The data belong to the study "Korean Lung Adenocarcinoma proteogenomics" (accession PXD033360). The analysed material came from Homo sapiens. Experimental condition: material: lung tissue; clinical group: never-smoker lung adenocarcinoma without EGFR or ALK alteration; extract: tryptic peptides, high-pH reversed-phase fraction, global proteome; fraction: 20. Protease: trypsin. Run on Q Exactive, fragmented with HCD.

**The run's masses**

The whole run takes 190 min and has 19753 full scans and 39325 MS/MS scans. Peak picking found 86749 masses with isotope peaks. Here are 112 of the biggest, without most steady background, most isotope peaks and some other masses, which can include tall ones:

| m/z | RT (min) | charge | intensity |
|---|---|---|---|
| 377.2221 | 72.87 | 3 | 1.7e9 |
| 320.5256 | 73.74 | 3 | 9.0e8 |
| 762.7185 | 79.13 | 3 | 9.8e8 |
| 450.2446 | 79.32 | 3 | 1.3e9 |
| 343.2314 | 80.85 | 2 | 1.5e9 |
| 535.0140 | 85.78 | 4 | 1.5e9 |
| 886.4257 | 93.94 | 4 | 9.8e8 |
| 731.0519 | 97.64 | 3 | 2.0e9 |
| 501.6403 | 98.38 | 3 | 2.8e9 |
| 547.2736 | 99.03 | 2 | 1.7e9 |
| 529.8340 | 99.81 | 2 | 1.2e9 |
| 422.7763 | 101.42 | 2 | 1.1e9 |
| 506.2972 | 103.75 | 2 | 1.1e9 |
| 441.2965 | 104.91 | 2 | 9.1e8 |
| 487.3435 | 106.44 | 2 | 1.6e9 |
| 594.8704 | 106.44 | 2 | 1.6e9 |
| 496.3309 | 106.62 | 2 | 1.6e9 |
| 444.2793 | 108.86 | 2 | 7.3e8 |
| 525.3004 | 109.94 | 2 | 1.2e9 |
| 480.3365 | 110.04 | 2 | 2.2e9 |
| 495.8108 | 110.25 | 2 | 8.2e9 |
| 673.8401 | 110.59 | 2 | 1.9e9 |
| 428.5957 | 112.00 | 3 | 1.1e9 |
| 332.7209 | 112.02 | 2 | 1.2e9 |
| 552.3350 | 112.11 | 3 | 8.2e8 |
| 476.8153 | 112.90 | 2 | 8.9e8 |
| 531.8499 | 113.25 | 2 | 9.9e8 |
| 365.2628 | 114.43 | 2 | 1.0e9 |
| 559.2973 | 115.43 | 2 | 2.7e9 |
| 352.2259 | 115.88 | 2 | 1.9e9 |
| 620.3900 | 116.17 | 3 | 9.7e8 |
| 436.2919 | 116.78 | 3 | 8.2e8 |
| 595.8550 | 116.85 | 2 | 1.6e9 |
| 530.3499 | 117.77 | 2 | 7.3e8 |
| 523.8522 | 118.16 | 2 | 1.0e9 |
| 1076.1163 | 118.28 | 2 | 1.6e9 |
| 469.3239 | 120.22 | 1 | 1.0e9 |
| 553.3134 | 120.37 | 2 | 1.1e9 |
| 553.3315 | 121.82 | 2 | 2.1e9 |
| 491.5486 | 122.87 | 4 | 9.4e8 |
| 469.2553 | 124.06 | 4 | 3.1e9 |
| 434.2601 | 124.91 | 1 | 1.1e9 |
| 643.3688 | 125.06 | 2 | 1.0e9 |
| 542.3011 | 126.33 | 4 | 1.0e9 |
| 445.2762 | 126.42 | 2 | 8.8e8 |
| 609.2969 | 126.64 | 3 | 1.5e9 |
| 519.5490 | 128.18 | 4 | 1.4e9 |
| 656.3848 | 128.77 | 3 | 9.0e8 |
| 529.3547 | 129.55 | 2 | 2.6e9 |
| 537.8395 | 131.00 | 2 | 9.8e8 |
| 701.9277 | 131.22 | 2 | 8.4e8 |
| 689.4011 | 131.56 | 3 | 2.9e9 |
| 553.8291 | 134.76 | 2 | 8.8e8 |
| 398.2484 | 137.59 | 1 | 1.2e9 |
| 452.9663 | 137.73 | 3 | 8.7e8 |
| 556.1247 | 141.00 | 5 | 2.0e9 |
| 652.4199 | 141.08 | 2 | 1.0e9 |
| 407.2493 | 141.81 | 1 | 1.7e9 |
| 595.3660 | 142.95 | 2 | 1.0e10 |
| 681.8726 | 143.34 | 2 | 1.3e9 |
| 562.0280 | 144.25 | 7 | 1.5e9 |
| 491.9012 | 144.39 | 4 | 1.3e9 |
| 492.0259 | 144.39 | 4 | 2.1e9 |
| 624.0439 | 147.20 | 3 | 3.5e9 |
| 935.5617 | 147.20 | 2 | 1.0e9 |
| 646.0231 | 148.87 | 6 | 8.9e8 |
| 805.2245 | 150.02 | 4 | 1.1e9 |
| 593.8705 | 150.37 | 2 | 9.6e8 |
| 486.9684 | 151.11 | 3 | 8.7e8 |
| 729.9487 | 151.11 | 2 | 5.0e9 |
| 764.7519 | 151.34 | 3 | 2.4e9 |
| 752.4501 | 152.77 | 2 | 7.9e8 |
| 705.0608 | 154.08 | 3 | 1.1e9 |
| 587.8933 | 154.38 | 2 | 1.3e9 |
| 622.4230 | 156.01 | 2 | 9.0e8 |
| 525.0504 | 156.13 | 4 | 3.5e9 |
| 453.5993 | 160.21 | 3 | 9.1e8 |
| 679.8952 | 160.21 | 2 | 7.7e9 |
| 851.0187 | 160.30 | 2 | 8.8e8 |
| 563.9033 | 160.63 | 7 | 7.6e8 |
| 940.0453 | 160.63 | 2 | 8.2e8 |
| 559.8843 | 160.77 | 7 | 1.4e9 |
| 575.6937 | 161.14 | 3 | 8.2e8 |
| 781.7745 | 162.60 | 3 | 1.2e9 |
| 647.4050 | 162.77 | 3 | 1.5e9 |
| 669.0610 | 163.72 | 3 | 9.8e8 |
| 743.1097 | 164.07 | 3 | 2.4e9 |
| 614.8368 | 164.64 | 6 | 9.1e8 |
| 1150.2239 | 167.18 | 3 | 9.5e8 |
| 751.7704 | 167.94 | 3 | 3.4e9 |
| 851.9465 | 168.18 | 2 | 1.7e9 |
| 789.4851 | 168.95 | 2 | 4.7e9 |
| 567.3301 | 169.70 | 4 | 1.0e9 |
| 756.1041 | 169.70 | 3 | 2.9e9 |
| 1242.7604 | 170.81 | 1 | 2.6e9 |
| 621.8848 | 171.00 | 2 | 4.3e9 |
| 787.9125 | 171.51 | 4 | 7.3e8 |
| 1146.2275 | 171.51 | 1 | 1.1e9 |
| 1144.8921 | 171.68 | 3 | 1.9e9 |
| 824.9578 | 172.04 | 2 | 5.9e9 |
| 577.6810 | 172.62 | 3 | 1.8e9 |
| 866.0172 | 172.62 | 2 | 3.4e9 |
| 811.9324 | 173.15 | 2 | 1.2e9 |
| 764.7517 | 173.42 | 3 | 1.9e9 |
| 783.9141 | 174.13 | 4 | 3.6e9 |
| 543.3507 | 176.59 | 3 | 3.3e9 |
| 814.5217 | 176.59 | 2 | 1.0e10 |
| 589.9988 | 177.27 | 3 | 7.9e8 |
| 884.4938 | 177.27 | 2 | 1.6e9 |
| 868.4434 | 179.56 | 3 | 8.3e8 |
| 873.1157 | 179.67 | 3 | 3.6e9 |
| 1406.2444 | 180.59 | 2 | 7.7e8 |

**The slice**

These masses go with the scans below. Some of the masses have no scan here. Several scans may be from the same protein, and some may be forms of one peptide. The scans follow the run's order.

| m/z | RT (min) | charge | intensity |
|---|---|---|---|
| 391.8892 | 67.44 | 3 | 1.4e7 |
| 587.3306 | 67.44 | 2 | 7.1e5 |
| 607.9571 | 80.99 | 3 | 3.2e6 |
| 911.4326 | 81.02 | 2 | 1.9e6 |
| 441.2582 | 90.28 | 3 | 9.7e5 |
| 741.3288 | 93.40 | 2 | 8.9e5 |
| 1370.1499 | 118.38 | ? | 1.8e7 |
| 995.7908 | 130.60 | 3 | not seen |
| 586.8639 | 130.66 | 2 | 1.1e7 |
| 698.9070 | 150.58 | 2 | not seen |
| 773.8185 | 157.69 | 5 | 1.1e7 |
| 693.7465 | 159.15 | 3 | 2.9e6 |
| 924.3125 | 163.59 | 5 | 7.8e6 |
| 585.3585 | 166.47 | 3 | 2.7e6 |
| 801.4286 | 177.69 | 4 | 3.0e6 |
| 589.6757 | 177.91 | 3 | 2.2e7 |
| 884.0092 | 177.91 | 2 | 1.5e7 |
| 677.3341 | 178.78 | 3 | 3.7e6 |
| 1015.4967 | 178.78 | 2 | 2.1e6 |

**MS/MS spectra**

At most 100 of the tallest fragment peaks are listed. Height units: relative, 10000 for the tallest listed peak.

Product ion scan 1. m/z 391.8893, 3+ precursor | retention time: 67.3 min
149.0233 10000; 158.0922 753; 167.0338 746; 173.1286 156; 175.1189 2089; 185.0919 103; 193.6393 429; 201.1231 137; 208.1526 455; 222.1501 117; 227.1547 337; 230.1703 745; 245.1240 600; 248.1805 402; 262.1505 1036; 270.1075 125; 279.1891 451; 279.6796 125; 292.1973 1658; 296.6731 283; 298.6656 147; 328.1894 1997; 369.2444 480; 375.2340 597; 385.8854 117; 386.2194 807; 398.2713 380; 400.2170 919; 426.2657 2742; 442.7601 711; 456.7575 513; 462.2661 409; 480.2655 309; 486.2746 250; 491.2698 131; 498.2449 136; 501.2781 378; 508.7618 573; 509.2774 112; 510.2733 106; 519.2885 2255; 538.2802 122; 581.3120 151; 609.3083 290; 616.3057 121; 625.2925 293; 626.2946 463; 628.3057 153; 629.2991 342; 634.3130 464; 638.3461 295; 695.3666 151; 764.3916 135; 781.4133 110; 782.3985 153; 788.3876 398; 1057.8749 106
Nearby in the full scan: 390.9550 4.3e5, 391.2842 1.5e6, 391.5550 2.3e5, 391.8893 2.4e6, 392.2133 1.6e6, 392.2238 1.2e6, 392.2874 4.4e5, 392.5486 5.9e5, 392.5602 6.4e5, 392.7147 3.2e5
Hits: {"(tmt)-RGPDGSISR": "very strong"}
Protein: Mucin-6 (MUC6, Q6W4X9)
What each peak is: {"y1-NH3": 158.0922, "internal-SI-CO": 173.1286, "y1": 175.1189, "b1^2": 193.6393, "internal-SI": 201.1231, "b2^2": 222.1501, "tag ion": 230.1703, "y2-NH3": 245.1240, "y2": 262.1505, "internal-GPD": 270.1075, "b4^2": 328.1894, "y3": 375.2340, "parent-H2O^3": 385.8854, "b6^2": 400.2170, "b2-NH3": 426.2657, "b7^2": 456.7575, "y4": 462.2661, "b8-H2O^2": 491.2698, "y5-H2O": 501.2781, "y5": 519.2885, "y6-H2O": 616.3057, "y6": 634.3130, "b4-NH3": 638.3461, "b5-NH3": 695.3666, "b6-H2O": 781.4133, "b6-NH3": 782.3985, "y8": 788.3876}

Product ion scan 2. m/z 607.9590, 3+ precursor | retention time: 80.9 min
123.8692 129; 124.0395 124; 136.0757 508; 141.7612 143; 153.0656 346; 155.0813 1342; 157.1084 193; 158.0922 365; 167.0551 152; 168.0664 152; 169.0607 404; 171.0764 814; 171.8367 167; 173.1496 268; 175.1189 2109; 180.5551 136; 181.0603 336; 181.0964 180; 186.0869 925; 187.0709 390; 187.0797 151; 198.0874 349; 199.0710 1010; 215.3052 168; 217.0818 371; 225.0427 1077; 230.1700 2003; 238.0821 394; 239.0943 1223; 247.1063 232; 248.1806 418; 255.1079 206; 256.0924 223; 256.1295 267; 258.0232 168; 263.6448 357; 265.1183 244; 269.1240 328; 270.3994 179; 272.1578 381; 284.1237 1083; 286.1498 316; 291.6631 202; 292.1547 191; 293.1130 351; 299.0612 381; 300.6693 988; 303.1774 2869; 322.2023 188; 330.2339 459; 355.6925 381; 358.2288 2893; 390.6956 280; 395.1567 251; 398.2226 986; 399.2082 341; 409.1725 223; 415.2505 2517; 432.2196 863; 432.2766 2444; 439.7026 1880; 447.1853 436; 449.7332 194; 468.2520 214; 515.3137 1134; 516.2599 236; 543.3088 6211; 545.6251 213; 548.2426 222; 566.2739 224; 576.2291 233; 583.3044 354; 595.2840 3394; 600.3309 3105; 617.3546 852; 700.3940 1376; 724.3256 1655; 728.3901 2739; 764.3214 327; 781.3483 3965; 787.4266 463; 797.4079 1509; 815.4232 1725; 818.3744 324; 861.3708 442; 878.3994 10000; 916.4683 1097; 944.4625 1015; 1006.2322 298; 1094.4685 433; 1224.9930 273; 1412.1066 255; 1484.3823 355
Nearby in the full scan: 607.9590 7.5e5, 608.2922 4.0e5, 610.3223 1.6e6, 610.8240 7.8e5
Hits: {"(tmt)-QGQGQSEPGEYEQR": "very strong"}
Protein: Cell surface glycoprotein MUC18 (MCAM, P43121)
What each peak is: {"imm Y": 136.0757, "internal-PG": 155.0813, "y1-H2O": 157.1084, "y1-NH3": 158.0922, "internal-GE-H2O": 169.0607, "y1": 175.1189, "internal-GQ": 186.0869, "internal-GE": 187.0709, "internal-SE-H2O": 199.0710, "internal-SE": 217.0818, "tag ion": 230.1700, "internal-EY-CO": 265.1183, "internal-EPG": 284.1237, "y2-NH3": 286.1498, "internal-EY": 293.1130, "y2": 303.1774, "a1": 330.2339, "b1": 358.2288, "b2-NH3": 398.2226, "b2": 415.2505, "y3": 432.2196, "y7^2": 439.7026, "internal-PGEY": 447.1853, "a3": 515.3137, "b3": 543.3088, "internal-PGEYE": 576.2291, "b4-NH3": 583.3044, "y4": 595.2840, "b4": 600.3309, "a5": 700.3940, "y5": 724.3256, "b5": 728.3901, "y6-NH3": 764.3214, "y6": 781.3483, "a6": 787.4266, "b6-H2O": 797.4079, "b6": 815.4232, "y7-NH3": 861.3708, "y7": 878.3994, "a7": 916.4683, "b7": 944.4625, "y9": 1094.4685}

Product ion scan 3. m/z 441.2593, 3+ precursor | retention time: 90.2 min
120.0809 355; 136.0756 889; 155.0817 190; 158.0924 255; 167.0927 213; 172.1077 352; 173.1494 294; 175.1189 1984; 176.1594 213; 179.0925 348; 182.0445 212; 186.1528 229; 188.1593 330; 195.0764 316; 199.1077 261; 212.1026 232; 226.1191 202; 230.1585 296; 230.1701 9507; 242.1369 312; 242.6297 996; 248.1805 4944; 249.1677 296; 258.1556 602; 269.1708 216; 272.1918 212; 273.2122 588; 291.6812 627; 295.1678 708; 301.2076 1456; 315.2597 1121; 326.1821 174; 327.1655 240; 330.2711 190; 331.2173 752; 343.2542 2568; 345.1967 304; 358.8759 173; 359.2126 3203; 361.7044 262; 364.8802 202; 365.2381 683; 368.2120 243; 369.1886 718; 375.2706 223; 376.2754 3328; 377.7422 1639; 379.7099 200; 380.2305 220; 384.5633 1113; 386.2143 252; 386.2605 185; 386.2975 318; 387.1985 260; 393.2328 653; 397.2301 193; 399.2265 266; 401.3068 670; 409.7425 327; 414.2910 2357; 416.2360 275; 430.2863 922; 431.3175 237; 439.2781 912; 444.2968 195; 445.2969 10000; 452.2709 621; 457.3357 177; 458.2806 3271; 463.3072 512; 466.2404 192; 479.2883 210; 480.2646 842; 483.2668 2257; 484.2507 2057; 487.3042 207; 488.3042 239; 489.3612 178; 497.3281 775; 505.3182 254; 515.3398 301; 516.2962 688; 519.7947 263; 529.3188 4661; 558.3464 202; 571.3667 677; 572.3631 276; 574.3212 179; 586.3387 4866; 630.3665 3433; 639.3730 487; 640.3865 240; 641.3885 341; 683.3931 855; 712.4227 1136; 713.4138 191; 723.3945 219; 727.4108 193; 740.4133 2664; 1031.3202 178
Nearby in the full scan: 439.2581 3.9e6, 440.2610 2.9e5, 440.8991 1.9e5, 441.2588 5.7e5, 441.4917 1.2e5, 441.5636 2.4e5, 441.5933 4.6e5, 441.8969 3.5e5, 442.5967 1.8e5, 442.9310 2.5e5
Hits: none found

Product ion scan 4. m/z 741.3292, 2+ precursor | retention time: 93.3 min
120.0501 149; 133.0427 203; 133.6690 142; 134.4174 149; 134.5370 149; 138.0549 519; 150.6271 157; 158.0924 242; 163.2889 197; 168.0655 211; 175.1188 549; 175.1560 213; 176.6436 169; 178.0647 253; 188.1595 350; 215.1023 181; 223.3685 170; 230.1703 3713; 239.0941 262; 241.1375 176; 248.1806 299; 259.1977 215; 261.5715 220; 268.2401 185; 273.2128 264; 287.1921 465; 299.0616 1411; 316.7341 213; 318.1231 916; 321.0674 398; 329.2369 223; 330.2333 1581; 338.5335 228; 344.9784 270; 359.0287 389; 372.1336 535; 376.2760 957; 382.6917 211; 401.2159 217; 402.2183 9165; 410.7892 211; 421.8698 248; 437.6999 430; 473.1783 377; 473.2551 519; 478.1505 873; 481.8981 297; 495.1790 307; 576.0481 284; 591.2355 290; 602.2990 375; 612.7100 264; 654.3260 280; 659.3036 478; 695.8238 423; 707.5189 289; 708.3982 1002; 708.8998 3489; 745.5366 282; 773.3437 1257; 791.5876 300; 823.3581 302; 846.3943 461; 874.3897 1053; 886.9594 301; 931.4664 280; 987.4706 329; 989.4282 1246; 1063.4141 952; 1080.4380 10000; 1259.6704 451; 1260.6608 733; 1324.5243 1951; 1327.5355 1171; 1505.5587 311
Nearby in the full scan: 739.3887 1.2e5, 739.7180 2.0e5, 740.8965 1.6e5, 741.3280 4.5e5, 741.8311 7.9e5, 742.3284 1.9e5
Hits: {"(tmt)-GDPC(cam)NTIC(cam)C(cam)R": "very strong"}
Protein: Phospholipase B-like 1 (PLBD1, Q6P4A8)
What each peak is: {"imm C(cam)": 133.0427, "y1-NH3": 158.0924, "y1": 175.1188, "tag ion": 230.1703, "a1": 259.1977, "b1": 287.1921, "y2-NH3": 318.1231, "internal-C(cam)C(cam)": 321.0674, "internal-PC(cam)N": 372.1336, "b2": 402.2183, "internal-PC(cam)NT": 473.1783, "y3-NH3": 478.1505, "y3": 495.1790, "y4-NH3": 591.2355, "b4": 659.3036, "b5": 773.3437, "y6": 823.3581, "a6": 846.3943, "b6": 874.3897, "b7": 987.4706, "y8-NH3": 1063.4141, "y8": 1080.4380}

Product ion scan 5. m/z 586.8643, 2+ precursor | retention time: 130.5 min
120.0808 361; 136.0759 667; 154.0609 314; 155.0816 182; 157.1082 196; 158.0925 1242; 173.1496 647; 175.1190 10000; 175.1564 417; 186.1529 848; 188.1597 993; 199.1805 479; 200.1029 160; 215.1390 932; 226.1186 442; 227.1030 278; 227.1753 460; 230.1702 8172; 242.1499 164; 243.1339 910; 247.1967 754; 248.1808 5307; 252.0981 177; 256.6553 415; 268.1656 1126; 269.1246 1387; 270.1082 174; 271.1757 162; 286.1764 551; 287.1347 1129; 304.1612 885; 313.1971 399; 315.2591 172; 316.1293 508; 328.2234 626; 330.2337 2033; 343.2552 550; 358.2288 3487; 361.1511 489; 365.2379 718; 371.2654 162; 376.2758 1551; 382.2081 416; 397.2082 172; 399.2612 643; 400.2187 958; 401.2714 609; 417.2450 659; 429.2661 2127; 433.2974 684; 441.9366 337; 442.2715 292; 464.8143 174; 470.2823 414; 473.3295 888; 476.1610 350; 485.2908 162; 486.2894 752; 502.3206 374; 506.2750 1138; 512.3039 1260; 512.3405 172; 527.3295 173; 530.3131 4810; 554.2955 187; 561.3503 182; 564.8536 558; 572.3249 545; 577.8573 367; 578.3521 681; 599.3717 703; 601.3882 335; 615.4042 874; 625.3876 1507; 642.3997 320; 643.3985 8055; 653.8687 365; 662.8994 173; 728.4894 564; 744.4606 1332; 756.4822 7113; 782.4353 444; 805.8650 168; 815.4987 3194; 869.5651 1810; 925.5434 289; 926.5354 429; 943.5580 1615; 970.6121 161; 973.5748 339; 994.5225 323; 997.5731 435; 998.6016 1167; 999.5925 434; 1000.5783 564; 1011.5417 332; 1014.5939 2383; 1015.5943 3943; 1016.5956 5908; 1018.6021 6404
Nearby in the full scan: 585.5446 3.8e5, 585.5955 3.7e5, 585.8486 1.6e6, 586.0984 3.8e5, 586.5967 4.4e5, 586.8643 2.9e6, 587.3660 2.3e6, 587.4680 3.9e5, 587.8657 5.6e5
Hits: {"(tmt)-QATLLLER": "very strong"}
Protein: Gasdermin-E (GSDME, O60443)
What each peak is: {"y1-H2O": 157.1082, "y1-NH3": 158.0925, "y1": 175.1190, "internal-LL-CO": 199.1805, "internal-TL": 215.1390, "internal-LL": 227.1753, "tag ion": 230.1702, "internal-LE": 243.1339, "internal-ATL-H2O": 268.1656, "internal-ATL": 286.1764, "y2-NH3": 287.1347, "y2": 304.1612, "internal-TLL": 328.2234, "a1": 330.2337, "b1": 358.2288, "internal-ATLL": 399.2612, "y3-NH3": 400.2187, "a2": 401.2714, "y3": 417.2450, "b2": 429.2661, "a3": 502.3206, "b3-H2O": 512.3039, "b3": 530.3131, "parent-H2O^2": 577.8573, "parent-NH3^2": 578.3521, "a4": 615.4042, "b4-H2O": 625.3876, "b4": 643.3985, "a5": 728.4894, "y6": 744.4606, "b5": 756.4822, "y7": 815.4987, "b6": 869.5651, "a7": 970.6121, "b7": 998.6016}

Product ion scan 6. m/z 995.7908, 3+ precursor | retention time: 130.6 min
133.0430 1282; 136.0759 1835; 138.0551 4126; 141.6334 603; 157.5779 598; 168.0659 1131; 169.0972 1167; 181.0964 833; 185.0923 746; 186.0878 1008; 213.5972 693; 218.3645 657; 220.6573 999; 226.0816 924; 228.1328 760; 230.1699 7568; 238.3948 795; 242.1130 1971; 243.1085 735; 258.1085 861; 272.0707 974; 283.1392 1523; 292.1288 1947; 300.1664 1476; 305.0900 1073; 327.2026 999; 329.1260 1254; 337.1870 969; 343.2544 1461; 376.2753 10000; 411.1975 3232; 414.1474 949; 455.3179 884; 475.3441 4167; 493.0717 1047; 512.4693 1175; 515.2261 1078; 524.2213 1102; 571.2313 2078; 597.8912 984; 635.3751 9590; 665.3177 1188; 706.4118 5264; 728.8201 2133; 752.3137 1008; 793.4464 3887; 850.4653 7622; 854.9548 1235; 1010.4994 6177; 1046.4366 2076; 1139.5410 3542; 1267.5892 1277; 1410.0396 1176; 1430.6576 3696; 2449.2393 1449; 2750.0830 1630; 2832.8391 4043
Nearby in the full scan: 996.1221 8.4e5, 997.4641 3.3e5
Hits: {"SPGLC(cam)SVGQC(cam)PANQVYQEC(cam)GSAC(cam)VK(tmt)": "very strong"}
Protein: Mucin-6 (MUC6, Q6W4X9)
What each peak is: {"imm C(cam)": 133.0430, "imm Y": 136.0759, "internal-PA": 169.0972, "b2": 185.0923, "internal-GQ": 186.0878, "internal-QV": 228.1328, "tag ion": 230.1699, "b3": 242.1130, "internal-NQ": 243.1085, "internal-QE": 258.1085, "internal-PAN": 283.1392, "internal-YQ": 292.1288, "internal-C(cam)GS": 305.0900, "internal-C(cam)PA": 329.1260, "b4-H2O": 337.1870, "y1": 376.2753, "internal-PANQ": 411.1975, "y2": 475.3441, "b5": 515.2261, "y3": 635.3751, "y4": 706.4118, "y5": 793.4464, "y6": 850.4653, "y7": 1010.4994, "b10": 1046.4366, "y8": 1139.5410, "y9": 1267.5892, "y10": 1430.6576}

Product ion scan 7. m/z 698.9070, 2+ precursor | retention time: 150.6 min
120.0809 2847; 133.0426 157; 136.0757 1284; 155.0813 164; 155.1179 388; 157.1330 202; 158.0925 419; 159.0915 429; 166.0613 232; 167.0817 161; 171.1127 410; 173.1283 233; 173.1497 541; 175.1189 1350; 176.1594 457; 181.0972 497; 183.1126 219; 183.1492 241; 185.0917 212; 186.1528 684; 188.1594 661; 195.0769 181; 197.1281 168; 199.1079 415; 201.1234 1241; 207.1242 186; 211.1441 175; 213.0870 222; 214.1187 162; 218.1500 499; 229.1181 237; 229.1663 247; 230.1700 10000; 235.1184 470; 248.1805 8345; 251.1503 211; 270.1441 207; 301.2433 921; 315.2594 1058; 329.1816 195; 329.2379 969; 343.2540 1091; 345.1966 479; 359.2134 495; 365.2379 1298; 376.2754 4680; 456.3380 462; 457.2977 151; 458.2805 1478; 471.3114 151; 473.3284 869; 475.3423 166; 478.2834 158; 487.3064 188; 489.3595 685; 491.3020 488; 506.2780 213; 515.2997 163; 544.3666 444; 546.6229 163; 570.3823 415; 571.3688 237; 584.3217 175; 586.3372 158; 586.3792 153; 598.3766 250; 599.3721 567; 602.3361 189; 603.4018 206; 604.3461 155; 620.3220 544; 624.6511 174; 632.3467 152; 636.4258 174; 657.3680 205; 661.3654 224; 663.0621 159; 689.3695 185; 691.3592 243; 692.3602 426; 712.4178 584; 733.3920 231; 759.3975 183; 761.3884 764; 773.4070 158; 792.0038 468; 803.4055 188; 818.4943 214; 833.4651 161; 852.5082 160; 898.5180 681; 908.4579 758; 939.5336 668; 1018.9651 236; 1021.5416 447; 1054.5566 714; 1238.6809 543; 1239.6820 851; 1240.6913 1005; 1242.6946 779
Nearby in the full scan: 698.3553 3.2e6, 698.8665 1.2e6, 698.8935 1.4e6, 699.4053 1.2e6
Hits: {"(tmt)-LDSSEFLK(tmt)": "very strong"}
Protein: Follistatin-related protein 1 (FSTL1, Q12841)
What each peak is: {"imm F": 120.0809, "tag ion": 230.1700, "a1": 315.2594, "b1": 343.2540, "y1": 376.2754, "b2": 458.2805, "y2": 489.3595, "a4": 604.3461, "b4": 632.3467, "y3": 636.4258, "a5": 733.3920, "b5": 761.3884, "y5": 852.5082, "b6": 908.4579, "y6": 939.5336, "b7": 1021.5416, "y7": 1054.5566}

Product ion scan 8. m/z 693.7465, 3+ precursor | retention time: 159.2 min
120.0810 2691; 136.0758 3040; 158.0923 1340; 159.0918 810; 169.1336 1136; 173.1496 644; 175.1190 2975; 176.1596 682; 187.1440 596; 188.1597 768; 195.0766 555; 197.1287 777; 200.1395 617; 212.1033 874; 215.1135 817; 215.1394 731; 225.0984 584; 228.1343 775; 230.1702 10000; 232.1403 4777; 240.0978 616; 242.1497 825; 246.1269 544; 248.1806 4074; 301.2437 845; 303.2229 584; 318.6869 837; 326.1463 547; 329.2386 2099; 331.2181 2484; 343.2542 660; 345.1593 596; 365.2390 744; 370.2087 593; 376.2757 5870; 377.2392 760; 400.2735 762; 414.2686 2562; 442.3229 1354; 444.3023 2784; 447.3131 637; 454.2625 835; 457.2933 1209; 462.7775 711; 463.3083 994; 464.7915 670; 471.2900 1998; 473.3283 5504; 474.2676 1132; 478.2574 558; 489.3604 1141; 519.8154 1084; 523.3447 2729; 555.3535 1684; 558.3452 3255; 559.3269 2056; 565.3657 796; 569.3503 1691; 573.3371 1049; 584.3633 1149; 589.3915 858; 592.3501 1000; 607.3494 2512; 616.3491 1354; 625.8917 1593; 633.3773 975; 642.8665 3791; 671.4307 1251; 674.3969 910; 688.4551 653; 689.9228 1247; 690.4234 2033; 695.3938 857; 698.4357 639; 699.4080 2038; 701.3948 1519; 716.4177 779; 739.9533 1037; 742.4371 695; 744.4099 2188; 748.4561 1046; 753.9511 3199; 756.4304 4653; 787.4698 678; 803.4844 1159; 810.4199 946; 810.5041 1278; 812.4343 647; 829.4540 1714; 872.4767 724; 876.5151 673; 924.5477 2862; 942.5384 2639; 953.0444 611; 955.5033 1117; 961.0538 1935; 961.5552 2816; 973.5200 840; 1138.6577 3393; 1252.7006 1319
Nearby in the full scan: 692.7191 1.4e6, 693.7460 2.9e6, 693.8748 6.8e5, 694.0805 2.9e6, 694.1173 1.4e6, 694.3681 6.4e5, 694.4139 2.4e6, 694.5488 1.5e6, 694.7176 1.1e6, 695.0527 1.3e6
Hits: {"(tmt)-TINLRNPVLQQVLEGR": "very strong"}
Protein: Gasdermin-E (GSDME, O60443)
What each peak is: {"y1-NH3": 158.0923, "y1": 175.1190, "y2-NH3": 215.1135, "tag ion": 230.1702, "y2": 232.1403, "a1": 303.2229, "b1": 331.2181, "internal-LQQ": 370.2087, "b5^2": 414.2686, "b2": 444.3023, "b6-NH3^2": 462.7775, "b6^2": 471.2900, "y4": 474.2676, "b7^2": 519.8154, "b3": 558.3452, "b8^2": 569.3503, "y5": 573.3371, "b9^2": 625.8917, "b4": 671.4307, "b10^2": 689.9228, "b10^2 M+1": 690.4234, "y6": 701.3948, "b11^2": 753.9511, "b12^2": 803.4844, "b5-NH3": 810.5041, "y7": 829.4540, "b14^2": 924.5477, "y8": 942.5384, "y10": 1138.6577, "y11": 1252.7006}

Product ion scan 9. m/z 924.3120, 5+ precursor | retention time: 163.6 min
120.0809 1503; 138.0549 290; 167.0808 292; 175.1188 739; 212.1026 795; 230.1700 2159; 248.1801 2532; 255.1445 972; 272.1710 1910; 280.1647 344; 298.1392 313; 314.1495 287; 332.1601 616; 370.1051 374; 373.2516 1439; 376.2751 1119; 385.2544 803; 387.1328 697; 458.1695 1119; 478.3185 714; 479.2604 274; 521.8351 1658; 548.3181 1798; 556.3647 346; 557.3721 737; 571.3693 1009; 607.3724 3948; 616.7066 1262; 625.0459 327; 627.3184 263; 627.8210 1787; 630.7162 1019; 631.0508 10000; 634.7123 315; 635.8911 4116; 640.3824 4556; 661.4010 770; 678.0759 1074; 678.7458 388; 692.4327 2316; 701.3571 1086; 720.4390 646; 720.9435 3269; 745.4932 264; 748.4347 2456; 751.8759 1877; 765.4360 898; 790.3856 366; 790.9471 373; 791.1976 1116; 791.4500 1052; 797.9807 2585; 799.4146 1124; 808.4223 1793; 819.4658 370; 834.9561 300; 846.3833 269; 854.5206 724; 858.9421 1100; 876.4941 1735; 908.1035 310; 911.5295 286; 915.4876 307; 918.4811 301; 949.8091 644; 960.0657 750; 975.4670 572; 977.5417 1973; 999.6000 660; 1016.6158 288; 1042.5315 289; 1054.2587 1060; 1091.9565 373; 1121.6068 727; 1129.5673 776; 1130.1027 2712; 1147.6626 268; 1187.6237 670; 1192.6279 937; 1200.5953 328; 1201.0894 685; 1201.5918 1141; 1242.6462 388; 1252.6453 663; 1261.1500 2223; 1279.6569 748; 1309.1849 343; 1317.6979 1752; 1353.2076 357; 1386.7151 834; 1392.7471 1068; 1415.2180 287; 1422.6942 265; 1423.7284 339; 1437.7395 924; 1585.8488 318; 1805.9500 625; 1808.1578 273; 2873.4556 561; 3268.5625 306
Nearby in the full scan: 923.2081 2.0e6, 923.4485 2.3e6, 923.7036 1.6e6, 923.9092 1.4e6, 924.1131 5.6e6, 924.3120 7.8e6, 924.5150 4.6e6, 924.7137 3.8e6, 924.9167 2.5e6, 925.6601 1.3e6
Hits: {"(tmt)-TGK(tmt)PLSVELGPGIM(ox)GAIFDGIQRPLSDISSQTQSIYIPR via the M+1 peak": "strong", "(tmt)-TGK(tmt)PLSVELGP(ox)GIMGAIFDGIQRPLSDISSQTQSIYIPR via the M+1 peak": "very weak"}
The fragments leave the site open.
Protein: V-type proton ATPase catalytic subunit A (ATP6V1A, P38606)
What each peak is, assuming the first: {"imm F": 120.0809, "y1": 175.1188, "internal-GPG": 212.1026, "tag ion": 230.1700, "y2-NH3": 255.1445, "y2": 272.1710, "b3^2": 373.2516, "y3": 385.2544, "b5^2": 478.3185, "b6^2": 521.8351, "y4": 548.3181, "b7^2": 571.3693, "b8^2": 635.8911, "y5": 661.4010, "b9^2": 692.4327, "b10^2": 720.9435, "b3": 745.4932, "y6": 748.4347, "b12^2": 797.9807, "b13^2": 854.5206, "y7": 876.4941, "y8": 977.5417, "y20^2": 1130.1027, "y21^2": 1187.6237, "y10": 1192.6279, "y22-NH3^2": 1252.6453, "y22^2": 1261.1500, "y11": 1279.6569, "y23-NH3^2": 1309.1849, "y23^2": 1317.6979, "y24^2": 1353.2076, "y12": 1392.7471}

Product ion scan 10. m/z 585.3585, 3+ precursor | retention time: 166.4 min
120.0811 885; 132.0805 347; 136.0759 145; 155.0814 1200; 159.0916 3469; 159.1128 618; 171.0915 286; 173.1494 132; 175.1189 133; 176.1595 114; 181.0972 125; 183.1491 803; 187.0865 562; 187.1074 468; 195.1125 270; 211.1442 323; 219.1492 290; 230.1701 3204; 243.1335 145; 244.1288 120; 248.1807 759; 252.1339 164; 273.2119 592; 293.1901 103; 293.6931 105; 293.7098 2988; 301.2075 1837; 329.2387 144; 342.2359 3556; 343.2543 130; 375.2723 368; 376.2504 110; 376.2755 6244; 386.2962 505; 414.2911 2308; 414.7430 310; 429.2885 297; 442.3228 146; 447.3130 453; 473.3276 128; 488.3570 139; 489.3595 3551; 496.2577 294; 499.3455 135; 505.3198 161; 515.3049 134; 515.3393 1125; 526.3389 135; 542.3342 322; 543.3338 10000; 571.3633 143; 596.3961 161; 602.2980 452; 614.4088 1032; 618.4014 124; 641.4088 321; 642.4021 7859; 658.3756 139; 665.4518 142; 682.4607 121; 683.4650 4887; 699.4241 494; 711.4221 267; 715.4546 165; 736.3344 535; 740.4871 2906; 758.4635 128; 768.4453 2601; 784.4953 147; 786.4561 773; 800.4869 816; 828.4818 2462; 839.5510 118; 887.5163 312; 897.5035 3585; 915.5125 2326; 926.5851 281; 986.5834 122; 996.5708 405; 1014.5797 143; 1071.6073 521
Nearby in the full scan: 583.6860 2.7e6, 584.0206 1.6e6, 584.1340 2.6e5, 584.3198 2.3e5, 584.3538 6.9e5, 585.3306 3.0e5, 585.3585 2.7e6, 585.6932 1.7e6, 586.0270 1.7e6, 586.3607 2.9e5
Hits: {"(tmt)-ALEVWSVGPPLK(tmt)": "very strong"}
Protein: Ubiquitin-like modifier-activating enzyme 7 (UBA7, P41226)
What each peak is: {"internal-GP": 155.0814, "imm W": 159.0916, "internal-SV-CO": 159.1128, "internal-PL-CO": 183.1491, "internal-SV": 187.1074, "internal-PP": 195.1125, "internal-PL": 211.1442, "tag ion": 230.1701, "internal-LE": 243.1335, "internal-SVG": 244.1288, "internal-GPP": 252.1339, "a1": 273.2119, "y3^2": 293.7098, "b1": 301.2075, "y4^2": 342.2359, "y1": 376.2755, "a2": 386.2962, "b2": 414.2911, "y2": 489.3595, "a3": 515.3393, "b3": 543.3338, "a4": 614.4088, "b4": 642.4021, "y4-H2O": 665.4518, "y4": 683.4650, "y5": 740.4871, "a5": 800.4869, "b5": 828.4818, "y6": 839.5510, "a6": 887.5163, "b6-H2O": 897.5035, "b6": 915.5125, "y7": 926.5851, "a7": 986.5834, "b7-H2O": 996.5708, "b7": 1014.5797, "b8": 1071.6073}

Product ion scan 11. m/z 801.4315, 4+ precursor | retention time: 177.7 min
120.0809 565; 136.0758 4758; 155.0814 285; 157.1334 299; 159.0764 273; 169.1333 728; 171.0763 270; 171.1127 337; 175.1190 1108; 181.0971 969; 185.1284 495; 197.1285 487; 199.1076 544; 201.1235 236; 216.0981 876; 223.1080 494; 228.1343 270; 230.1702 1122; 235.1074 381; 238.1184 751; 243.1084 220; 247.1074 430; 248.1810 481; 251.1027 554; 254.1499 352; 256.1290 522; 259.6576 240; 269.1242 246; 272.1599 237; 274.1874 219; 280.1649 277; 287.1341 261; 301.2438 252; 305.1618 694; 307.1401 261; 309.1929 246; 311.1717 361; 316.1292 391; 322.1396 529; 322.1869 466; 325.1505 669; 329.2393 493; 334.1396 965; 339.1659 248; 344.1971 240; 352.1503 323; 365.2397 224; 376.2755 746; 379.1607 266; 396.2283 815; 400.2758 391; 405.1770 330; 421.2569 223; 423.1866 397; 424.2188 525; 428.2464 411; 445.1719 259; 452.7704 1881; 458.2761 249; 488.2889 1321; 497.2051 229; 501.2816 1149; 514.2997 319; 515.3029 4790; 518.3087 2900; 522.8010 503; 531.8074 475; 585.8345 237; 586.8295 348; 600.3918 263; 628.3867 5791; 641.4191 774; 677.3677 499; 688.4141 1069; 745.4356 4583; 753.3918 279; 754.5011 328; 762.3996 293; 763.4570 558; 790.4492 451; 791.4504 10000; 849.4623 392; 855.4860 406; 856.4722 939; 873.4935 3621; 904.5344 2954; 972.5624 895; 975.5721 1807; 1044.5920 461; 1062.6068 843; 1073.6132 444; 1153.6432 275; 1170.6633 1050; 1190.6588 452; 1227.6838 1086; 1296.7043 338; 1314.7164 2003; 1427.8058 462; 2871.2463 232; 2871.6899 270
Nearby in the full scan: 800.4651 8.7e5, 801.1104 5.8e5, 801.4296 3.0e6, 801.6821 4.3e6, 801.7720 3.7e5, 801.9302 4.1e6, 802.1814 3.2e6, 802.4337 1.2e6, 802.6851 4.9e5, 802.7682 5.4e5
Hits: {"(tmt)-VADIYLASQYTSYAISGPTVQGGLPVFR": "very strong"}
Protein: Phospholipase B-like 1 (PLBD1, Q6P4A8)
What each peak is: {"imm F": 120.0809, "imm Y": 136.0758, "internal-GP": 155.0814, "internal-LA-CO": 157.1334, "internal-AS": 159.0764, "internal-PV-CO": 169.1333, "internal-GL": 171.1127, "y1": 175.1190, "internal-PT-H2O": 181.0971, "internal-LA": 185.1284, "internal-PV": 197.1285, "internal-PT": 199.1076, "internal-IS": 201.1235, "internal-SQ": 216.0981, "internal-SY-CO": 223.1080, "internal-VQ": 228.1343, "tag ion": 230.1702, "internal-YA": 235.1074, "internal-GPT-H2O": 238.1184, "internal-QGG": 243.1084, "internal-SY": 251.1027, "internal-LAS-H2O": 254.1499, "internal-GPT": 256.1290, "y4^2": 259.6576, "internal-ASQ-H2O": 269.1242, "internal-LAS": 272.1599, "internal-ASQ": 287.1341, "a1": 301.2438, "y2-NH3": 305.1618, "internal-SYA": 322.1396, "y2": 322.1869, "b1": 329.2393, "internal-YTS-H2O": 334.1396, "internal-PVF": 344.1971, "internal-YTS": 352.1503, "internal-SQY": 379.1607, "b2": 400.2758, "y3": 421.2569, "internal-TSYA": 423.1866, "y4-NH3": 501.2816, "b3": 515.3029, "y4": 518.3087, "y11^2": 585.8345, "a4": 600.3918, "b4": 628.3867, "y6": 688.4141, "y7": 745.4356, "a5": 763.4570, "b5": 791.4504, "y8-NH3": 856.4722, "y8": 873.4935, "b6": 904.5344, "y9": 972.5624, "b7": 975.5721, "b8-H2O": 1044.5920, "b8": 1062.6068, "y10": 1073.6132, "y11-NH3": 1153.6432, "y11": 1170.6633, "b9": 1190.6588, "y12": 1227.6838, "y13-H2O": 1296.7043, "y13": 1314.7164, "y14": 1427.8058}

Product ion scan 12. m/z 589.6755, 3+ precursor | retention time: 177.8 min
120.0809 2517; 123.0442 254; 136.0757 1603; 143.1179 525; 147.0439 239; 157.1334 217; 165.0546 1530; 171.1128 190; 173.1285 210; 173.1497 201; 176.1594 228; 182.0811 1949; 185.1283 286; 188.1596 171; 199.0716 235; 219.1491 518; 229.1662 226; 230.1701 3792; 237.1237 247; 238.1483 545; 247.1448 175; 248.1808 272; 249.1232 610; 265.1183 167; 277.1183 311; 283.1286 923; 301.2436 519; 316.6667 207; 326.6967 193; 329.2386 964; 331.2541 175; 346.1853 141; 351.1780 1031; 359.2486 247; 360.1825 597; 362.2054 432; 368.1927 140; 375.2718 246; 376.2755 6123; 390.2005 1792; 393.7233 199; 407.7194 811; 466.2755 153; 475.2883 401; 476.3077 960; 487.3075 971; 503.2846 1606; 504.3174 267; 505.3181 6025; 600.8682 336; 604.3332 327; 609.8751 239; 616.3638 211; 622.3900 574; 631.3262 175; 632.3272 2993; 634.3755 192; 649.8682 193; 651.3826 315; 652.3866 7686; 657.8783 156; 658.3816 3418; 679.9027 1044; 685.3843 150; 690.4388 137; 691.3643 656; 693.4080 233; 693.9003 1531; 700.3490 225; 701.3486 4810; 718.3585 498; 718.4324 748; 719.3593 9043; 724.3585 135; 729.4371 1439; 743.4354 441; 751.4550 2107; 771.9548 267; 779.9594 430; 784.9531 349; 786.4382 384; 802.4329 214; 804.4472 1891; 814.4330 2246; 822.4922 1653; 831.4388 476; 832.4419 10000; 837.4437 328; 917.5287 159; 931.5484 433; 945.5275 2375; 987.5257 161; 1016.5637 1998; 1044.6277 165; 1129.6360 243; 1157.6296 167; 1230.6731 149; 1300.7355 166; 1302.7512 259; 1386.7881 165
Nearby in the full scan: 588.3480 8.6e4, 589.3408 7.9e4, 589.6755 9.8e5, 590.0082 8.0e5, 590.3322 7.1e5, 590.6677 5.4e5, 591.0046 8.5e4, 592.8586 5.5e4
Hits: {"(tmt)-C(cam)IESLIAVFQ(deam)K(tmt)": "very strong"}
Protein: Protein S100-A11 (S100A11, P31949)
What each peak is: {"imm F": 120.0809, "internal-AV-CO": 143.1179, "internal-IA-CO": 157.1334, "internal-AV": 171.1128, "internal-IA": 185.1283, "internal-VF-CO": 219.1491, "tag ion": 230.1701, "internal-VF": 247.1448, "internal-FQ(deam)-CO": 249.1232, "internal-FQ(deam)": 277.1183, "y3^2": 326.6967, "y1-NH3": 359.2486, "a1": 362.2054, "y1": 376.2755, "b1": 390.2005, "a2": 475.2883, "y2-H2O": 487.3075, "b2": 503.2846, "y2": 505.3181, "a3": 604.3332, "b3": 632.3272, "y3-H2O": 634.3755, "y3": 652.3866, "a4": 691.3643, "b4-H2O": 701.3486, "b4": 719.3593, "y4": 751.4550, "a5": 804.4472, "b5-H2O": 814.4330, "y5": 822.4922, "b5": 832.4419, "a6": 917.5287, "b6": 945.5275, "b7": 1016.5637}

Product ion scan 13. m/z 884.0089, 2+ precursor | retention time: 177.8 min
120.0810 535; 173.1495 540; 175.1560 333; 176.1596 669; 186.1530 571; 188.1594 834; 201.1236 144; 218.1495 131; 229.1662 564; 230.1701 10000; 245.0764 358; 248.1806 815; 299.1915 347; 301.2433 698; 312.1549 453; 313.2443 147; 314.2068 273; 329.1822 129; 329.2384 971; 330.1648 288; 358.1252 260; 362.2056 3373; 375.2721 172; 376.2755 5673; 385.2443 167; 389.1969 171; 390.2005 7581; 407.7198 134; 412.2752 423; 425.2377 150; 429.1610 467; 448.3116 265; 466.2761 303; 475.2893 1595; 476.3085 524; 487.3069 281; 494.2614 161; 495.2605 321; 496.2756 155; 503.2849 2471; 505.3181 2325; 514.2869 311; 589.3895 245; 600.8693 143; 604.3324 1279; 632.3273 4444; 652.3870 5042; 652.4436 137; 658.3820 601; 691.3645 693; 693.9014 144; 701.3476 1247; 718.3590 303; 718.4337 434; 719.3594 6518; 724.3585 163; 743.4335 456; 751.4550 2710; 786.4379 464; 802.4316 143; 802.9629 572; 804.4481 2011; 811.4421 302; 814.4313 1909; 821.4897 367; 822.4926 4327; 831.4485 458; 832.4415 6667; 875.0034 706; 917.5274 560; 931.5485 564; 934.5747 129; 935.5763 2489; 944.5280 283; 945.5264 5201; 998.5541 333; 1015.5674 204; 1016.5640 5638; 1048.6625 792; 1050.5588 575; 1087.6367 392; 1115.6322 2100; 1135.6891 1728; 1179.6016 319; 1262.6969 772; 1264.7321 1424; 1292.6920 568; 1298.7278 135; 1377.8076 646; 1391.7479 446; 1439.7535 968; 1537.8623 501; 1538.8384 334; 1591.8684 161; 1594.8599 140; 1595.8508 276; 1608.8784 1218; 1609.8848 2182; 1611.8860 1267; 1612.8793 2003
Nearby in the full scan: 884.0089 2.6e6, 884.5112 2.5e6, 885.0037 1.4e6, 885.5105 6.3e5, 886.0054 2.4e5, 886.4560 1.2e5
Same neutral mass as scan 12, at another charge and at about the same time. The peaks in common include scan 12's b5, b6, b7, y1, y2, y3, y4 and y5.
Hits: {"(tmt)-C(cam)IESLIAVFQ(deam)K(tmt)": "very strong"}
Protein: Protein S100-A11 (S100A11, P31949)
What each peak is: {"imm F": 120.0810, "internal-SL": 201.1236, "tag ion": 230.1701, "internal-IES-H2O": 312.1549, "internal-SLI": 314.2068, "internal-IES": 330.1648, "a1": 362.2056, "y1": 376.2755, "internal-SLIA": 385.2443, "b1": 390.2005, "a2": 475.2893, "y2-H2O": 487.3069, "b2": 503.2849, "y2": 505.3181, "a3": 604.3324, "b3": 632.3273, "y3": 652.3870, "a4": 691.3645, "b4-H2O": 701.3476, "b4": 719.3594, "y4": 751.4550, "a5": 804.4481, "b5-H2O": 814.4313, "y5": 822.4926, "b5": 832.4415, "parent-H2O^2": 875.0034, "a6": 917.5274, "y6": 935.5763, "b6": 945.5264, "b7-H2O": 998.5541, "b7": 1016.5640, "y7": 1048.6625, "a8": 1087.6367, "b8": 1115.6322, "y8": 1135.6891, "b9": 1262.6969, "y9": 1264.7321, "y10": 1377.8076, "b10": 1391.7479}

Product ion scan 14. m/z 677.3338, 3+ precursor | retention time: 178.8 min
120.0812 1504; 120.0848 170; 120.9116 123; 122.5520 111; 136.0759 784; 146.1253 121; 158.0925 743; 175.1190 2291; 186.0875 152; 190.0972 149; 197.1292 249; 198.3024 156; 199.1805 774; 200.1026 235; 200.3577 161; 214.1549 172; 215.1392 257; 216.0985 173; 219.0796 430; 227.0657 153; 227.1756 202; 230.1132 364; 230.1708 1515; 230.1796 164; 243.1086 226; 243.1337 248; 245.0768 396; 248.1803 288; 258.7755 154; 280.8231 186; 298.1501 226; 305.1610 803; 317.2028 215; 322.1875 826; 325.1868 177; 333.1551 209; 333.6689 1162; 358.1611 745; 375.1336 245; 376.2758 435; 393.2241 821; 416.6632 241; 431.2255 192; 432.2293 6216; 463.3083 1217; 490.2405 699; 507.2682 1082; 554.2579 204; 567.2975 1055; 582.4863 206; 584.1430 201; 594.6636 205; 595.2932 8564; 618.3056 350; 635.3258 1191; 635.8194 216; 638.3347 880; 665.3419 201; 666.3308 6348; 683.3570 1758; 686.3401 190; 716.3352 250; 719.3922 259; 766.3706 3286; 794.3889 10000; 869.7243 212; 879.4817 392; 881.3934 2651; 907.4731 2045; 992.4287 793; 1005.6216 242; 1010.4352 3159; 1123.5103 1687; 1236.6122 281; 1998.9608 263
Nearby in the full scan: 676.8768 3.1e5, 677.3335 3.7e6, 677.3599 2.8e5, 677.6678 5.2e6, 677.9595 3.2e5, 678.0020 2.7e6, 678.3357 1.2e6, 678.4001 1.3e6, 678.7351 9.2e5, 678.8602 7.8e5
Hits: {"(tmt)-SDYAQLLEDMQNAFR": "very strong"}
Protein: V-type proton ATPase catalytic subunit A (ATP6V1A, P38606)
What each peak is: {"imm F": 120.0812, "imm Y": 136.0759, "y1-NH3": 158.0925, "y1": 175.1190, "internal-NA": 186.0875, "internal-LL-CO": 199.1805, "internal-AQ": 200.1026, "internal-LE-CO": 215.1392, "internal-ED-H2O": 227.0657, "internal-LL": 227.1756, "tag ion": 230.1708, "internal-QN": 243.1086, "internal-LE": 243.1337, "internal-ED": 245.0768, "y2-NH3": 305.1610, "b1": 317.2028, "y2": 322.1875, "internal-NAF": 333.1551, "internal-LED": 358.1611, "internal-DMQ": 375.1336, "y3": 393.2241, "b2": 432.2293, "y4-NH3": 490.2405, "y4": 507.2682, "a3": 567.2975, "b3": 595.2932, "y5-NH3": 618.3056, "y5": 635.3258, "a4": 638.3347, "b4": 666.3308, "y6": 766.3706, "b5": 794.3889, "a6": 879.4817, "y7": 881.3934, "b6": 907.4731, "y8-H2O": 992.4287, "y8": 1010.4352, "y10": 1236.6122}

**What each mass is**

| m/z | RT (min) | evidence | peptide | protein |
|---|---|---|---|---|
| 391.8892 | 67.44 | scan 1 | (tmt)-RGPDGSISR | MUC6 |
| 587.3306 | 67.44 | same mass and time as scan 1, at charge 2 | (tmt)-RGPDGSISR | MUC6 |
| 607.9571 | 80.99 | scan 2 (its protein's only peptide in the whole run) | (tmt)-QGQGQSEPGEYEQR | MCAM (rests on one peptide) |
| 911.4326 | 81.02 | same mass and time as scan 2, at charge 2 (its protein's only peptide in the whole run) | (tmt)-QGQGQSEPGEYEQR | MCAM (rests on one peptide) |
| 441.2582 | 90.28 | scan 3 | unlabelled | - |
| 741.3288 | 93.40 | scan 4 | (tmt)-GDPC(cam)NTIC(cam)C(cam)R | PLBD1 |
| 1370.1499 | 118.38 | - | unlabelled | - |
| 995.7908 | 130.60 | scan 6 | SPGLC(cam)SVGQC(cam)PANQVYQEC(cam)GSAC(cam)VK(tmt) | MUC6 |
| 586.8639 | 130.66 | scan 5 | (tmt)-QATLLLER | GSDME |
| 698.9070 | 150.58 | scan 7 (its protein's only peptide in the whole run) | (tmt)-LDSSEFLK(tmt) | FSTL1 (rests on one peptide) |
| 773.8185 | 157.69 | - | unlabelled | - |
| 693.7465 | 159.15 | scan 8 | (tmt)-TINLRNPVLQQVLEGR | GSDME |
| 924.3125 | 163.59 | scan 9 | (tmt)-TGK(tmt)PLSVELGPGIM(ox)GAIFDGIQRPLSDISSQTQSIYIPR via the M+1 peak (site uncertain) | ATP6V1A |
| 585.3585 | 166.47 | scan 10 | (tmt)-ALEVWSVGPPLK(tmt) | UBA7 |
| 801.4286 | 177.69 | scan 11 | (tmt)-VADIYLASQYTSYAISGPTVQGGLPVFR | PLBD1 |
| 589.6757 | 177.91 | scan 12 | (tmt)-C(cam)IESLIAVFQ(deam)K(tmt) | S100A11 |
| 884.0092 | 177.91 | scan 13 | (tmt)-C(cam)IESLIAVFQ(deam)K(tmt) | S100A11 |
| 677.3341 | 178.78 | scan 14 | (tmt)-SDYAQLLEDMQNAFR | ATP6V1A |
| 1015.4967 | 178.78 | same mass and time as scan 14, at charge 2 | (tmt)-SDYAQLLEDMQNAFR | ATP6V1A |

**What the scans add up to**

- Scans 1 and 6: 2 peptides of Mucin-6 (MUC6, Q6W4X9). These scans cover residues 88-96 and 293-317 of its 2439 residues.
- Scans 4 and 11: 2 peptides of Phospholipase B-like 1 (PLBD1, Q6P4A8). These scans cover residues 467-476 and 494-521 of its 553 residues.
- Scans 5 and 8: 2 peptides of Gasdermin-E (GSDME, O60443). These scans cover residues 136-151 and 287-294 of its 496 residues.
- Scans 9 and 14: 2 peptides of V-type proton ATPase catalytic subunit A (ATP6V1A, P38606). These scans cover residues 82-120 and 599-613 of its 617 residues.